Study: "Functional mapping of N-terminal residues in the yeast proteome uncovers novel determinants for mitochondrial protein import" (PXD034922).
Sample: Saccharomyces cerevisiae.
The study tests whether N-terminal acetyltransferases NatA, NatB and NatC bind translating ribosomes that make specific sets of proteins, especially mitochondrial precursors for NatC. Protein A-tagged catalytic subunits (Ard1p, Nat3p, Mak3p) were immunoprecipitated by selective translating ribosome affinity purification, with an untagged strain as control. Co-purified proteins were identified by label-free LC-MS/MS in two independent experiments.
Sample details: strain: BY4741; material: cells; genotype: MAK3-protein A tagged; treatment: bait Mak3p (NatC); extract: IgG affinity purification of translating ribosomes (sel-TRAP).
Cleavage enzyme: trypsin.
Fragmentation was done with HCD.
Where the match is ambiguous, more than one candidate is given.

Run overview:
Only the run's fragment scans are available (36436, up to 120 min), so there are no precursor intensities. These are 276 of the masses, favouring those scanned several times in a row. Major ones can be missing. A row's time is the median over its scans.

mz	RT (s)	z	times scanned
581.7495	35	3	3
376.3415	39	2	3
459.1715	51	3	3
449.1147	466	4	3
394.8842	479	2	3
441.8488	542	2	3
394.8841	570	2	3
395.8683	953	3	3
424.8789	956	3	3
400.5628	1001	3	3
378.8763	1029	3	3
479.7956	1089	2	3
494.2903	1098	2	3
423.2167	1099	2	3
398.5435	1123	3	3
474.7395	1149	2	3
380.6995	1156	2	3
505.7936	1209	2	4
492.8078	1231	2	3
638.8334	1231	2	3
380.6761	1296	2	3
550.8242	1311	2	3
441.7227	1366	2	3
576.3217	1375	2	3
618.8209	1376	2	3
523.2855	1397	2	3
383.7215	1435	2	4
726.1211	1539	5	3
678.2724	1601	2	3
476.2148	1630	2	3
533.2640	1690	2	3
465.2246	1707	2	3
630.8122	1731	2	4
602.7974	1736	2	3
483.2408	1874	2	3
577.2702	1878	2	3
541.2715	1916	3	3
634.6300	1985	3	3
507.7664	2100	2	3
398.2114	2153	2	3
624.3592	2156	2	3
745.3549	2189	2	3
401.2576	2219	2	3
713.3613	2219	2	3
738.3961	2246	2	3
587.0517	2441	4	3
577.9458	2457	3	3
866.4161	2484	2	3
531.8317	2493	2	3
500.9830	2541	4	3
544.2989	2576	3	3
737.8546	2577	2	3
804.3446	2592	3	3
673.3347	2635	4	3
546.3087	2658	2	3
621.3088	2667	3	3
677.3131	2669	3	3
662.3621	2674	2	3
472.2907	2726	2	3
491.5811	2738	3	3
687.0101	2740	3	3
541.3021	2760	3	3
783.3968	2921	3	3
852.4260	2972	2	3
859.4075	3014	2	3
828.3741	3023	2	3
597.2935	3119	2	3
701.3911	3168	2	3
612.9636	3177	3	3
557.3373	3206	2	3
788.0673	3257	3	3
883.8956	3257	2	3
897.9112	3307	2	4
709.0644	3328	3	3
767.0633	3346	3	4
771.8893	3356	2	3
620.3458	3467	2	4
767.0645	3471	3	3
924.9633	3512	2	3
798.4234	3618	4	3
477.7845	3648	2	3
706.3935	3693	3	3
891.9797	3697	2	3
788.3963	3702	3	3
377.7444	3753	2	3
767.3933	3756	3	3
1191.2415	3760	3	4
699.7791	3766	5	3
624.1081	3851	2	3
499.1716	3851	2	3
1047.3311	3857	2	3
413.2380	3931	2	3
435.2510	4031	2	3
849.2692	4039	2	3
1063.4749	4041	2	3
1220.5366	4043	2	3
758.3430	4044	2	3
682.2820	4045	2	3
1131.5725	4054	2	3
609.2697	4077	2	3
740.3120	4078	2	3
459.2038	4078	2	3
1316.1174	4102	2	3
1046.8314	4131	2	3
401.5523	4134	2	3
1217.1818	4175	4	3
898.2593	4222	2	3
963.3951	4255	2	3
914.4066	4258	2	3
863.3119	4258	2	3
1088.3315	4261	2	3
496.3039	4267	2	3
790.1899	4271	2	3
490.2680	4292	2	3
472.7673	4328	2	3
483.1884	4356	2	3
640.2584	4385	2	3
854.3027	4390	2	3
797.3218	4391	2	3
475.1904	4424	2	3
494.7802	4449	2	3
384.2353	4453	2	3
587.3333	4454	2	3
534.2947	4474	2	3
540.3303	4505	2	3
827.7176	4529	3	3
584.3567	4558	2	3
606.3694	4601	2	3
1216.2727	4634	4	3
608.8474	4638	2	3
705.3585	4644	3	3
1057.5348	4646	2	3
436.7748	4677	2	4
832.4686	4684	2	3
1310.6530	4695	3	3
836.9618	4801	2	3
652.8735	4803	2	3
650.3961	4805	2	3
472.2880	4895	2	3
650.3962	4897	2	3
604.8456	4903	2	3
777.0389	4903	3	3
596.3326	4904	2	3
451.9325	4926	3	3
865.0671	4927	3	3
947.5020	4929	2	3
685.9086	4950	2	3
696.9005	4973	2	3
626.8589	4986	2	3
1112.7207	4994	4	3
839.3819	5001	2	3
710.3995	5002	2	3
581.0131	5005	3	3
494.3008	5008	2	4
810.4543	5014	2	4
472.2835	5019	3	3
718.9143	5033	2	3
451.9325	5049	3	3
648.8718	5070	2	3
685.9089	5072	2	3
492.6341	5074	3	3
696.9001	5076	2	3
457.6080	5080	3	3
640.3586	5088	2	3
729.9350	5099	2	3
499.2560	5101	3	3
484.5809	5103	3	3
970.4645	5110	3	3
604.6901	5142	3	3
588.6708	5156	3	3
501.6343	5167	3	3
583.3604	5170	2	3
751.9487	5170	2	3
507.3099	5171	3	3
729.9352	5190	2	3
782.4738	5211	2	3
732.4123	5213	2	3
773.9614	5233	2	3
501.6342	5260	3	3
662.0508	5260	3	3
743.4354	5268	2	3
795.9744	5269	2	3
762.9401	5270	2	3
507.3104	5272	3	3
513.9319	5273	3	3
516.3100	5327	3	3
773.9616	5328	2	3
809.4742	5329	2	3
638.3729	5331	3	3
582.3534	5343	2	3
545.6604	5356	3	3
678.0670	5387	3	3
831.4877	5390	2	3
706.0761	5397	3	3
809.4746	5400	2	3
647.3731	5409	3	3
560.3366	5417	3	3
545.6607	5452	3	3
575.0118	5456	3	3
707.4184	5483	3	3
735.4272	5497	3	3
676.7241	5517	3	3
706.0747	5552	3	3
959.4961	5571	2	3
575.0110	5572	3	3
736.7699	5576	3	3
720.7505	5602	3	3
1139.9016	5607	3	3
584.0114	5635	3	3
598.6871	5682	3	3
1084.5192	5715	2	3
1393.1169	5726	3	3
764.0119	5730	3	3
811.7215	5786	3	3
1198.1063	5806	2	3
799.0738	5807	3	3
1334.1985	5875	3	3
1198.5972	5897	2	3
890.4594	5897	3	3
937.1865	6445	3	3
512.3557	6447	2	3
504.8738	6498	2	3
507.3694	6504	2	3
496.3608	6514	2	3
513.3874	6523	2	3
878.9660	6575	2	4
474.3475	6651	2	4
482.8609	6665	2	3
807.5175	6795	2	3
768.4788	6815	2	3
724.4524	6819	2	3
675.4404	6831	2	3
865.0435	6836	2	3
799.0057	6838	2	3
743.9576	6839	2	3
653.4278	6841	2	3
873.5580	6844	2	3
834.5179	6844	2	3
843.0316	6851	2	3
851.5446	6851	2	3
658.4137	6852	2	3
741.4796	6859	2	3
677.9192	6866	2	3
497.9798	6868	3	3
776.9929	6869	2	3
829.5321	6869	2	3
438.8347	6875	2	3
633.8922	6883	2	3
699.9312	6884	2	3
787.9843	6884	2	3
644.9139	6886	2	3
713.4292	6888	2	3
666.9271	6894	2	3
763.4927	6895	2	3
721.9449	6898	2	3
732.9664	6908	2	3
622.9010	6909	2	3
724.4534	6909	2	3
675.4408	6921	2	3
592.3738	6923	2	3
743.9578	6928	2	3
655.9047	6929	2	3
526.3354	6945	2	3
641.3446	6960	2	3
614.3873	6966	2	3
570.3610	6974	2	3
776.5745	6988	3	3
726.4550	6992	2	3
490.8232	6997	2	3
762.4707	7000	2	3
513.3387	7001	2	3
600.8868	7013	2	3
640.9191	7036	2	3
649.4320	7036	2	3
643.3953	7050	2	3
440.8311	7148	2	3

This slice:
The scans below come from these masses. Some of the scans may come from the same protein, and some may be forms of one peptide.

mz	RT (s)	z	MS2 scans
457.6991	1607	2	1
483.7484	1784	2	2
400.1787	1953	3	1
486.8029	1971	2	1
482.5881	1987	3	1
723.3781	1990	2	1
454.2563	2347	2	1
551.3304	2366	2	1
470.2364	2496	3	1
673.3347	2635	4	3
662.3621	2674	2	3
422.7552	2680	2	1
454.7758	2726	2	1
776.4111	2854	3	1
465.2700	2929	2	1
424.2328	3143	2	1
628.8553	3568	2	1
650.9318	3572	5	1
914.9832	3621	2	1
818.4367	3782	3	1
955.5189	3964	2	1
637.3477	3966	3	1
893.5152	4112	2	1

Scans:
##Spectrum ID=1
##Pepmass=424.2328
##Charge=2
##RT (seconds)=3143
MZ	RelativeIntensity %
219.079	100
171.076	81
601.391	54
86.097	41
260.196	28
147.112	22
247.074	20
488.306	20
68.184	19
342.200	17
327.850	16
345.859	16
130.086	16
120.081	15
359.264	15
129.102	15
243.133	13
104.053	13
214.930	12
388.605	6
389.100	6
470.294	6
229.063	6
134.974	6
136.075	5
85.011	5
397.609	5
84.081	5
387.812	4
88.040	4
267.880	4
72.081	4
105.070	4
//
Fragment matches:
147.112,y1
260.196,y2
359.264,y3
488.306,y4
601.391,y5
247.074,b2
129.102,y1-H2O
130.086,y1-NH3
470.294,y4-H2O
229.063,b2-H2O
88.040,a1
219.079,a2
243.133,int(LE)
342.200,int(LEV)
72.081,immonium V
84.081,immonium K-NH3
86.097,immonium L/I
104.053,immonium M
Peptide call: DMLEVLK
Estimated confidence: secure
Other contenders: none in contention
From: PAB1-binding protein 1 (PBP1, P53297)

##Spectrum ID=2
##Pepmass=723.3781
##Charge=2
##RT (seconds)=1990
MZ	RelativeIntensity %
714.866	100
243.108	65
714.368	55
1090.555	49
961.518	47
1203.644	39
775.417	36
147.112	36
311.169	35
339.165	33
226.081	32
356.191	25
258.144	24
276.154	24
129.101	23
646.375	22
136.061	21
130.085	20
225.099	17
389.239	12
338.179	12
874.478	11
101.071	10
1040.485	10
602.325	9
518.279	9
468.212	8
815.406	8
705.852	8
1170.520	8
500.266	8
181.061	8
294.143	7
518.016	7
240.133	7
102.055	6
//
Fragment matches:
147.112,y1
276.154,y2
389.239,y3
518.279,y4
646.375,y5
775.417,y6
874.478,y7
961.518,y8
1090.555,y9
1203.644,y10
602.325,y10++
243.108,b2
356.191,b3
129.101,y1-H2O
130.085,y1-NH3
258.144,y2-H2O
500.266,y4-H2O
225.099,b2-H2O
226.081,b2-NH3
338.179,b3-H2O
339.165,b3-NH3
468.212,b4-NH3
1040.485,b9-NH3
101.071,a1
714.368,parent-H2O++
714.866,parent-NH3++
102.055,immonium E
Peptide call: QNIESVEKEIEK
Estimated confidence: secure
Other contenders: none in contention
From: Nuclear segregation protein BFR1 (BFR1, P38934)

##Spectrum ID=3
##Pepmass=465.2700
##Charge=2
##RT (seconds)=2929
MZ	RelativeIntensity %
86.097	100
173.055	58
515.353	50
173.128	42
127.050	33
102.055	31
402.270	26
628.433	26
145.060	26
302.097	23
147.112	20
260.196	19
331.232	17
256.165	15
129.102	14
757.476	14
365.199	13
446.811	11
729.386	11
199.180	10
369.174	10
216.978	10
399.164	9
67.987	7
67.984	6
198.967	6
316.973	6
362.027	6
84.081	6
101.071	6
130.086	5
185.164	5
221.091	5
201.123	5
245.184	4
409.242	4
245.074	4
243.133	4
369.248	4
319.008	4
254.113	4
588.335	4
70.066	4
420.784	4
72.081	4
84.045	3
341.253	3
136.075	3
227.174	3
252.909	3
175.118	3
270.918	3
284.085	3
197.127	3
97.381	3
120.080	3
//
Fragment matches:
147.112,y1
260.196,y2
331.232,y3
402.270,y4
515.353,y5
628.433,y6
757.476,y7
173.055,b2
302.097,b3
129.102,y1-H2O
130.086,y1-NH3
284.085,b3-H2O
145.060,a2
199.180,int(LL-CO)
227.174,int(LL)
243.133,int(EL)
245.074,int(DE)
256.165,int(LAA)
369.248,int(LLAA)
84.045,immonium E-H2O
84.081,immonium K-NH3
86.097,immonium L/I
102.055,immonium E
Peptide call: GDELLAALK
Estimated confidence: secure
Other contenders: none in contention
From: PAB1-binding protein 1 (PBP1, P53297)

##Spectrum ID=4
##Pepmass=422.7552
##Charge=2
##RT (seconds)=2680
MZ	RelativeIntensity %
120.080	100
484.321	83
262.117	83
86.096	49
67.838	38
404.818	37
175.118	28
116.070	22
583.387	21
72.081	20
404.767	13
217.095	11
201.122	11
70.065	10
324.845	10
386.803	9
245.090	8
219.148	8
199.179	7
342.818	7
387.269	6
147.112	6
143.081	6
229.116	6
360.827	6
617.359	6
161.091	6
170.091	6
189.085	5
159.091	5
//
Fragment matches:
175.118,y1
387.269,y3
484.321,y4
583.387,y5
262.117,b2
245.090,b2-NH3
70.065,immonium P
72.081,immonium V
86.096,immonium L/I
120.080,immonium F
Peptide call: FNVPVIR
Estimated confidence: probable
Other contenders: none in contention
From: General negative regulator of transcription subunit 1 (CDC39, P25655)

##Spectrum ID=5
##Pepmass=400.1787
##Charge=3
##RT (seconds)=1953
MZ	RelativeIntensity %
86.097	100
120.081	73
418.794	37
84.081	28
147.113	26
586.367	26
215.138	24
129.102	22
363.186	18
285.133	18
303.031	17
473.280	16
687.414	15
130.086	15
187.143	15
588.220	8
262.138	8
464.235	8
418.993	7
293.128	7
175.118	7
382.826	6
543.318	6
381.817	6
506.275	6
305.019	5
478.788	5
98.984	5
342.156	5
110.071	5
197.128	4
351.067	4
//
Fragment matches:
147.113,y1
262.138,y2
363.186,y3
464.235,y4
285.133,b2
342.156,b3
588.220,b5
129.102,y1-H2O
130.086,y1-NH3
84.081,immonium K-NH3
110.071,immonium H
120.081,immonium F
Peptide call: FHGMDFTTDK
Estimated confidence: secure
Other contenders: none in contention
From: Small ribosomal subunit protein eS1A (RPS1A, P33442) (or a close relative)

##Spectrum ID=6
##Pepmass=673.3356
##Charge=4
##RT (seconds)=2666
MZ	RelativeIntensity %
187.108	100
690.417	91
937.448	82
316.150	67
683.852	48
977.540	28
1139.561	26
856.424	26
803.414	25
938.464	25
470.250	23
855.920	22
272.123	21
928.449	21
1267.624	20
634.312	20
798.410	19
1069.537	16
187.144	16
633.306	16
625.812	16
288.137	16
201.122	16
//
Fragment matches: -
Peptide call: no confident match

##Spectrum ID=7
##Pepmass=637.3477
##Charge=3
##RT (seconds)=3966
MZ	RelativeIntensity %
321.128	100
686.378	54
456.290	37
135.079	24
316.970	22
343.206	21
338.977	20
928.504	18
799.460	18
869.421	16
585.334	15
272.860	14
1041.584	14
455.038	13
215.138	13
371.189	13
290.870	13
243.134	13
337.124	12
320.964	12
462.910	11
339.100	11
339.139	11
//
Fragment matches:
343.206,y3
456.290,y4
585.334,y5
686.378,y6
799.460,y7
928.504,y8
1041.584,y9
243.134,b2
371.189,b3
869.421,b8
215.138,a2
Peptide call: IEQIGDNVLEITELPAR
Estimated confidence: secure
Other contenders: none in contention
From: DNA topoisomerase 2 (TOP2, P06786)

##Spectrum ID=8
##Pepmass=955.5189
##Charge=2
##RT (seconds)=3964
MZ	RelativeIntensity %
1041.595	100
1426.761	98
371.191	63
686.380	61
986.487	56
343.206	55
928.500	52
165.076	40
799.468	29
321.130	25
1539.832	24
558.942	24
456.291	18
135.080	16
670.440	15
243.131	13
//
The same neutral mass as scan 7, in a different charge state and at about the same time. Recurring here: that scan's b2, b3, y3, y4, y6, y7, y8 and y9.
Fragment matches:
343.206,y3
456.291,y4
686.380,y6
799.468,y7
928.500,y8
1041.595,y9
1426.761,y13
1539.832,y14
243.131,b2
371.191,b3
Peptide call: IEQIGDNVLEITELPAR
Estimated confidence: secure
Other contenders: none in contention
From: DNA topoisomerase 2 (TOP2, P06786)

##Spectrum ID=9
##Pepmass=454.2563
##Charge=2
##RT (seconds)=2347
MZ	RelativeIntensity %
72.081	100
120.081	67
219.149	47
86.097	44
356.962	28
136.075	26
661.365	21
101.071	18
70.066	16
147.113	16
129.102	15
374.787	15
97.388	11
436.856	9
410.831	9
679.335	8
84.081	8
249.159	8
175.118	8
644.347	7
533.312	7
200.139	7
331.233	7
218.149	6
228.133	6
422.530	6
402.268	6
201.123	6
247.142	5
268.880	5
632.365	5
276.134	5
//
Fragment matches:
147.113,y1
218.149,y2
331.233,y3
402.268,y4
533.312,y5
661.365,y6
247.142,b2
129.102,y1-H2O
200.139,y2-H2O
201.123,y2-NH3
644.347,y6-NH3
219.149,a2
276.134,int(FQ)
72.081,immonium V
84.081,immonium K-NH3
86.097,immonium L/I
101.071,immonium Q
120.081,immonium F
Peptide call: VFQMALAK
Estimated confidence: secure
Other contenders: none in contention
From: General negative regulator of transcription subunit 1 (CDC39, P25655)

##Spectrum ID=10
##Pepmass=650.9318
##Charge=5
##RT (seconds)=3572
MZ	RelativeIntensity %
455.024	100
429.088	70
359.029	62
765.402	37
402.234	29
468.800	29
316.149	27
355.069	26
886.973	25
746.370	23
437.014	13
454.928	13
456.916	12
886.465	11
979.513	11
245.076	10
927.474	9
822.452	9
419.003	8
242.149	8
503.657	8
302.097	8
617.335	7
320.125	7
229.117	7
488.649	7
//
Fragment matches:
402.234,y4
765.402,y14++
886.465,y16++
979.513,y18++
242.149,b2
617.335,b5
746.370,b6
927.474,y17-NH3++
302.097,int(GDE)
316.149,int(EVS)
320.125,int(FGD)
Peptide call: QLFVEEFGDEVSVEIPIKEHTDGHIPASK
Estimated confidence: probable
Other contenders: none in contention
From: Single-stranded nucleic acid-binding protein (SBP1, P10080)

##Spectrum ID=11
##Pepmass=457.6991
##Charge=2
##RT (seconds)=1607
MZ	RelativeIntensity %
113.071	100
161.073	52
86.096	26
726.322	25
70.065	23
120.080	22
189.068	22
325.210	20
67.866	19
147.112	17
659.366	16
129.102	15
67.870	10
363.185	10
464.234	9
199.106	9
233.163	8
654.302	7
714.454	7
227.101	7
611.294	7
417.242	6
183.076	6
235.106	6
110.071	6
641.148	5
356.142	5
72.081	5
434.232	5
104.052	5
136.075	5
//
Compared with scan 5, the neutral mass is about 284.13 Da lighter. Recurring here: scan 5's y1, y3 and y4.
Fragment matches:
147.112,y1
363.185,y3
464.234,y4
611.294,y5
726.322,y6
189.068,b2
129.102,y1-H2O
161.073,a2
104.052,immonium M
120.080,immonium F
Peptide call: GMDFTTDK
Estimated confidence: secure
Other contenders: none in contention
From: Small ribosomal subunit protein eS1A (RPS1A, P33442) (or a close relative)

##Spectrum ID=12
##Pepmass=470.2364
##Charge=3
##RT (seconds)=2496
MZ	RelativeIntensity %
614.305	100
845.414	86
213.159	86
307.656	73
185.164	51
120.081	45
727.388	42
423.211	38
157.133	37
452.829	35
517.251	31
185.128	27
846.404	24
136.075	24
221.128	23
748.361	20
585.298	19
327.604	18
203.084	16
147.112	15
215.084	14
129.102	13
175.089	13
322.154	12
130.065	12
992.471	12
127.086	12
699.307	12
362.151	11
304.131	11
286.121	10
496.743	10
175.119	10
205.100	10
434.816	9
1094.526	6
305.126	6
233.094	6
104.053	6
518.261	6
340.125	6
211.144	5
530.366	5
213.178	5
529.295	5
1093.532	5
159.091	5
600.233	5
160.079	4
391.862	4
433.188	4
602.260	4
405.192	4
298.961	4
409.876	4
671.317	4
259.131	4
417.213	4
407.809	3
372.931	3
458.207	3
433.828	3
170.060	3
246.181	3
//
Fragment matches:
147.112,y1
246.181,y2
585.298,y5
748.361,y6
845.414,y7
423.211,y7++
496.743,y8++
1093.532,y9
185.128,b2
417.213,b4
129.102,y1-H2O
157.133,a2
286.121,int(AMT-H2O)
304.131,int(AMT)
340.125,int(DSH)
699.307,int(PYDSHV)
104.053,immonium M
120.081,immonium F
136.075,immonium Y
Peptide call: IAMTFPYDSHVK
Estimated confidence: secure
Other contenders: none in contention
From: Putative glycosyltransferase HOC1 (HOC1, P47124)

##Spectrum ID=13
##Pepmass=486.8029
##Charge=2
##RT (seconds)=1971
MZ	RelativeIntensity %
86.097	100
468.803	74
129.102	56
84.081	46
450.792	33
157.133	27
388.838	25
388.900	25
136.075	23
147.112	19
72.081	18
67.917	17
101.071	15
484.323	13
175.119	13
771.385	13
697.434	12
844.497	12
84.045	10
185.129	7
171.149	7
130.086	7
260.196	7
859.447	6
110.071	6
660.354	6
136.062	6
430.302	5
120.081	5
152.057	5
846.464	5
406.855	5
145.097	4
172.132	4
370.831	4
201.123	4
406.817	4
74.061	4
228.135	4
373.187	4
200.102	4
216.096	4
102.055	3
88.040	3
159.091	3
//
Fragment matches:
175.119,y1
484.323,y4
697.434,y6
844.497,y7
373.187,b3-NH3
72.081,immonium V
84.081,immonium K-NH3
86.097,immonium L/I
120.081,immonium F
Peptide call: KFNVPVIR
Estimated confidence: secure
Other contenders: none in contention
From: General negative regulator of transcription subunit 1 (CDC39, P25655)

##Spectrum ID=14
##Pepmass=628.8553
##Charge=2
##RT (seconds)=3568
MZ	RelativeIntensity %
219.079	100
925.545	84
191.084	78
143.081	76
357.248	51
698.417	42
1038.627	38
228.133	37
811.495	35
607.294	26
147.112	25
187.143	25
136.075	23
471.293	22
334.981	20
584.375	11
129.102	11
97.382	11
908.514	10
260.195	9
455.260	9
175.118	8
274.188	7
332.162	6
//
Fragment matches:
147.112,y1
260.195,y2
357.248,y3
471.293,y4
584.375,y5
698.417,y6
811.495,y7
925.545,y8
1038.627,y9
219.079,b2
332.162,b3
129.102,y1-H2O
908.514,y8-NH3
191.084,a2
228.133,int(IN)
455.260,int(INLN)
Peptide call: SMINLNLNPLK
Estimated confidence: secure
Other contenders: none in contention
From: Elongator complex protein 6 (ELP6, Q04868)

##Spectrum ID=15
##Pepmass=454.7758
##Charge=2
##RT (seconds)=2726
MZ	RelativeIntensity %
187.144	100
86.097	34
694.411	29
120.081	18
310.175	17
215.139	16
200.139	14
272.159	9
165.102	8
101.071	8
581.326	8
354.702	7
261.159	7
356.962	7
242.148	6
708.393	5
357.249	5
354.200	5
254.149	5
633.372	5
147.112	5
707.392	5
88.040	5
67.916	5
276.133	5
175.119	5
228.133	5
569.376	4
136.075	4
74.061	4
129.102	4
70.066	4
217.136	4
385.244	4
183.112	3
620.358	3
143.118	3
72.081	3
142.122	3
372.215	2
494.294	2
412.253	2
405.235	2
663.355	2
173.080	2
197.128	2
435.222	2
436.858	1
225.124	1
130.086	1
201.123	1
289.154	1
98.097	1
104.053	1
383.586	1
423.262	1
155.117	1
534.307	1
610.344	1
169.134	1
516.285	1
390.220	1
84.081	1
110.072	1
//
Fragment matches:
147.112,y1
310.175,y2
423.262,y3
494.294,y4
581.326,y5
694.411,y6
215.139,b2
129.102,y1-H2O
130.086,y1-NH3
197.128,b2-H2O
74.061,a1
187.144,a2
183.112,int(LS-H2O)
201.123,int(LS)
254.149,int(LSA-H2O)
272.159,int(LSA)
385.244,int(ILSA)
435.222,int(SAIY)
84.081,immonium K-NH3
86.097,immonium L/I
136.075,immonium Y
Peptide call: TILSAIYK
Estimated confidence: secure
Other contenders: none in contention
From: General negative regulator of transcription subunit 1 (CDC39, P25655)

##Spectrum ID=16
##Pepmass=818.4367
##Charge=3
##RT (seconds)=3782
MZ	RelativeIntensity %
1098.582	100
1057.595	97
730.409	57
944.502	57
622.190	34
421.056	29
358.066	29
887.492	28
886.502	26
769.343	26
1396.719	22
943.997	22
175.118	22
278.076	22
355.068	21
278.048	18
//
Fragment matches:
175.118,y1
730.409,y6
886.502,y8
1098.582,y10
1396.719,y13
943.997,y17++
944.502,b8
1057.595,b9
Peptide call: IEVKPDVYLPSNPDGVVIDIDR
Estimated confidence: probable
Other contenders: none in contention
From: Phosphatidylinositol 4-kinase STT4 (STT4, P37297)

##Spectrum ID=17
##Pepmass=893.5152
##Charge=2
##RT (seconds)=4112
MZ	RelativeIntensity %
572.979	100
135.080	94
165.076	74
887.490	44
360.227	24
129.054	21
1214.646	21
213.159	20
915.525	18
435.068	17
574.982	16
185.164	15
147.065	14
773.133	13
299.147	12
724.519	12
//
Fragment matches:
887.490,y8
1214.646,y11
213.159,b2
360.227,b3
185.164,a2
Peptide call: VLFVLNNVTLANLNNK
Estimated confidence: probable
Other contenders: none in contention
From: General negative regulator of transcription subunit 1 (CDC39, P25655)

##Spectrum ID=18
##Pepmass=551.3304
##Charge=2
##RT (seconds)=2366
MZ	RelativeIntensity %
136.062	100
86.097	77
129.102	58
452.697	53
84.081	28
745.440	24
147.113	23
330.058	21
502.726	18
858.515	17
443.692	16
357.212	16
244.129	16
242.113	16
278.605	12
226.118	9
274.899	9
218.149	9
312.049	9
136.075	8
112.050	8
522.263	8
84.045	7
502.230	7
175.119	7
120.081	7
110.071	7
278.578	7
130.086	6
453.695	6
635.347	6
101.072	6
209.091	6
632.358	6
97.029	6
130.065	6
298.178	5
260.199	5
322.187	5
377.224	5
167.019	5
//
Fragment matches:
147.113,y1
218.149,y2
632.358,y6
745.440,y7
858.515,y8
244.129,b2
357.212,b3
129.102,y1-H2O
130.086,y1-NH3
226.118,b2-H2O
84.081,immonium K-NH3
86.097,immonium L/I
Peptide call: DKILSDVLAK
Estimated confidence: secure
Other contenders: none in contention
From: Elongator complex protein 6 (ELP6, Q04868)

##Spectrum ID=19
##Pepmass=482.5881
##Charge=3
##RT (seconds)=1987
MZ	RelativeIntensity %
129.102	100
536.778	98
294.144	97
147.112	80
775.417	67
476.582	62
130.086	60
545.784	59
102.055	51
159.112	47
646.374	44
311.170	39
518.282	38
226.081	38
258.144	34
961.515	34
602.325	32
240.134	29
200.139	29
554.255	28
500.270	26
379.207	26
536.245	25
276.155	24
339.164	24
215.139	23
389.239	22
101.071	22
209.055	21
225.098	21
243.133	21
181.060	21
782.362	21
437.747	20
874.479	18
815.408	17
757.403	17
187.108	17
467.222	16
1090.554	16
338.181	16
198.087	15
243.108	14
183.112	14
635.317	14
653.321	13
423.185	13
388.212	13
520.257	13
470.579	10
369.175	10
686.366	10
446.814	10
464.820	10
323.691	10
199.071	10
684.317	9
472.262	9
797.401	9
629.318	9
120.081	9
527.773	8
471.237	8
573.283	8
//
The same neutral mass as scan 2, in a different charge state and at about the same time. The peaks in common include scan 2's y3, y4, y5, y6, y7, y8, y9 and y10++.
Fragment matches:
147.112,y1
276.155,y2
389.239,y3
518.282,y4
646.374,y5
323.691,y5++
775.417,y6
388.212,y6++
874.479,y7
437.747,y7++
961.515,y8
1090.554,y9
545.784,y9++
602.325,y10++
243.108,b2
129.102,y1-H2O
130.086,y1-NH3
258.144,y2-H2O
500.270,y4-H2O
757.403,y6-H2O
379.207,y6-H2O++
472.262,y8-H2O++
536.778,y9-H2O++
225.098,b2-H2O
226.081,b2-NH3
338.181,b3-H2O
339.164,b3-NH3
467.222,b4-H2O
554.255,b5-H2O
653.321,b6-H2O
782.362,b7-H2O
520.257,b9-H2O++
101.071,a1
476.582,parent-H2O+++
159.112,int(SV-CO)
187.108,int(SV)
215.139,int(IE-CO)
243.133,int(IE)
102.055,immonium E
Peptide call: QNIESVEKEIEK
Estimated confidence: secure
Other contenders: none in contention
From: Nuclear segregation protein BFR1 (BFR1, P38934)

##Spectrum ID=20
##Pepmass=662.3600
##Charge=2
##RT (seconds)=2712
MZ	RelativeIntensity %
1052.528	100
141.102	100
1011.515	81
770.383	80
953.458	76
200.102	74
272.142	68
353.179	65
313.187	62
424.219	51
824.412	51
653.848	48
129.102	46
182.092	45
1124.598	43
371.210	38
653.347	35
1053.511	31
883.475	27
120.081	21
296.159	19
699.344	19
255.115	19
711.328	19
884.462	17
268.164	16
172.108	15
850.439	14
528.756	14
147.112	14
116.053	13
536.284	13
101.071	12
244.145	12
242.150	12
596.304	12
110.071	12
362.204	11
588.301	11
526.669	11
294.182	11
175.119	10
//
Fragment matches:
147.112,y1
294.182,y2
536.284,y4
699.344,y5
770.383,y6
883.475,y7
1011.515,y9
1124.598,y10
200.102,b2
313.187,b3
129.102,y1-H2O
182.092,b2-H2O
296.159,b3-NH3
353.179,b4-NH3
424.219,b5-NH3
884.462,b9-H2O
101.071,a1
172.108,a2
653.347,parent-H2O++
653.848,parent-NH3++
242.150,int(AIG)
120.081,immonium F
Peptide call: QAIGAIAYNQFK
Estimated confidence: probable
Other contenders: none in contention
From: DNA-directed RNA polymerase III subunit RPC2 (RET1, P22276)

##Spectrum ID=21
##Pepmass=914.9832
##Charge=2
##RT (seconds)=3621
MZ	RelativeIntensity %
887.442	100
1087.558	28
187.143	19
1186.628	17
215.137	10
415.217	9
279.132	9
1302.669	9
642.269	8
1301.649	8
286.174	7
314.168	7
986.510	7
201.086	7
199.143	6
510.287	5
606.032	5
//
Fragment matches:
887.442,y8
986.510,y9
1087.558,y10
1186.628,y11
1301.649,y12
215.137,b2
286.174,b3
415.217,b4
510.287,b5-H2O
187.143,a2
201.086,int(AE)
314.168,int(LAE)
642.269,int(PINSDD)
Peptide call: TLAELDVTVPINSDDVK
Estimated confidence: secure
Other contenders: none in contention
From: Nuclear segregation protein BFR1 (BFR1, P38934)

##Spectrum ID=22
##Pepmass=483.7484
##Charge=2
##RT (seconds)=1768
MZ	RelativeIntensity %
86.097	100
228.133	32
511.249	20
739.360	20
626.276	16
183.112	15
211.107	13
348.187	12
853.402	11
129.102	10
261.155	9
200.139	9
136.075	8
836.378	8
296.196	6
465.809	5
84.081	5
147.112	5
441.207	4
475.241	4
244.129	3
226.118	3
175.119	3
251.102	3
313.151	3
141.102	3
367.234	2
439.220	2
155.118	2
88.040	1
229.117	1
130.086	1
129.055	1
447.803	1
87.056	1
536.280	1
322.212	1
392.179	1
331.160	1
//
Fragment matches:
147.112,y1
261.155,y2
348.187,y3
511.249,y4
626.276,y5
739.360,y6
853.402,y7
228.133,b2
129.102,y1-H2O
130.086,y1-NH3
244.129,y2-NH3
331.160,y3-NH3
836.378,y7-NH3
211.107,b2-NH3
439.220,b4-NH3
200.139,a2
229.117,int(LD)
251.102,int(YS)
392.179,int(LDY)
84.081,immonium K-NH3
86.097,immonium L/I
87.056,immonium N
88.040,immonium D
136.075,immonium Y
Peptide call: LNLDYSNK
Estimated confidence: secure
Other contenders: none in contention
From: Nuclear segregation protein BFR1 (BFR1, P38934)

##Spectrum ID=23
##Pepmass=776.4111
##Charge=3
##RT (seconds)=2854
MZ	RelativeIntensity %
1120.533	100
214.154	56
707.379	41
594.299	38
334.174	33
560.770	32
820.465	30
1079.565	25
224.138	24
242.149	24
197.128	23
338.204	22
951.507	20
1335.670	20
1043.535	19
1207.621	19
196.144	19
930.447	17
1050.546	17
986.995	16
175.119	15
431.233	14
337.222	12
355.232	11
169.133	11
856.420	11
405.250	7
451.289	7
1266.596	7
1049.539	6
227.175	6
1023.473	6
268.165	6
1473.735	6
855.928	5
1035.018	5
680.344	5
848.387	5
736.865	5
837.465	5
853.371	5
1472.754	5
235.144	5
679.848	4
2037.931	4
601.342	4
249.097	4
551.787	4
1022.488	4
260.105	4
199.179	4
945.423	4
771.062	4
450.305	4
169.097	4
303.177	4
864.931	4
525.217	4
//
Fragment matches:
175.119,y1
303.177,y2
431.233,y3
594.299,y4
707.379,y5
820.465,y6
951.507,y7
1079.565,y8
1207.621,y9
1335.670,y10
1472.754,y11
736.865,y11++
864.931,y13++
930.447,y14++
986.995,y15++
1043.535,y16++
242.149,b2
355.232,b3
856.420,y13-NH3++
1035.018,y16-NH3++
224.138,b2-H2O
337.222,b3-H2O
338.204,b3-NH3
450.305,b4-H2O
451.289,b4-NH3
837.465,b7-H2O
551.787,b9-H2O++
679.848,b11-H2O++
680.344,b11-NH3++
214.154,a2
199.179,int(II-CO)
227.175,int(II)
260.105,int(MQ)
Peptide call: QIILMQQHQQQMLIYQQR
Estimated confidence: secure
Other contenders: none in contention
From: General negative regulator of transcription subunit 1 (CDC39, P25655)

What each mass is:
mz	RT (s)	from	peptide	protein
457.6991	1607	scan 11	GMDFTTDK	RPS1A (or a close relative)
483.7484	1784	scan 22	LNLDYSNK	BFR1
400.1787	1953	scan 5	FHGMDFTTDK	RPS1A (or a close relative)
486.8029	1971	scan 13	KFNVPVIR	CDC39
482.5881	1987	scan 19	QNIESVEKEIEK	BFR1
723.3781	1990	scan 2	QNIESVEKEIEK	BFR1
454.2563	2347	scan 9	VFQMALAK	CDC39
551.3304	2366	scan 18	DKILSDVLAK	ELP6
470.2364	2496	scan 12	IAMTFPYDSHVK	HOC1
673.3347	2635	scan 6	no label	-
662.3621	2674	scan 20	QAIGAIAYNQFK	RET1
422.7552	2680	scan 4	FNVPVIR	CDC39
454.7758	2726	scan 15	TILSAIYK	CDC39
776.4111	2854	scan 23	QIILMQQHQQQMLIYQQR	CDC39
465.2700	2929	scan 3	GDELLAALK	PBP1
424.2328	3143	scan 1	DMLEVLK	PBP1
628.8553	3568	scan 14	SMINLNLNPLK	ELP6
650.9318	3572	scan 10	QLFVEEFGDEVSVEIPIKEHTDGHIPASK	SBP1
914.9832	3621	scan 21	TLAELDVTVPINSDDVK	BFR1
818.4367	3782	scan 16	IEVKPDVYLPSNPDGVVIDIDR	STT4
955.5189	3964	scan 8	IEQIGDNVLEITELPAR	TOP2
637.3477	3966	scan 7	IEQIGDNVLEITELPAR	TOP2
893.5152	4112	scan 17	VLFVLNNVTLANLNNK	CDC39

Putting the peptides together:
- Scans 1 and 3: 2 peptides of PAB1-binding protein 1 (PBP1, P53297). These scans cover residues 299-307 and 403-409 of its 722 residues.
- Scans 2, 19, 21 and 22: 3 peptides of Nuclear segregation protein BFR1 (BFR1, P38934). These scans cover residues 387-403 and 426-445 of its 470 residues.
- Scans 4, 9, 13, 15, 17 and 23: 6 peptides of General negative regulator of transcription subunit 1 (CDC39, P25655). These scans cover residues 789-804, 1017-1034, 1091-1098, 1471-1478 and 1907-1914 of its 2108 residues.
- Scans 5 and 11: 2 peptides of Small ribosomal subunit protein eS1A (RPS1A, P33442). These scans cover residues 100-109 of its 255 residues. Each could also come from a close relative.
- Scans 14 and 18: 2 peptides of Elongator complex protein 6 (ELP6, Q04868). These scans cover residues 123-132 and 215-225 of its 273 residues.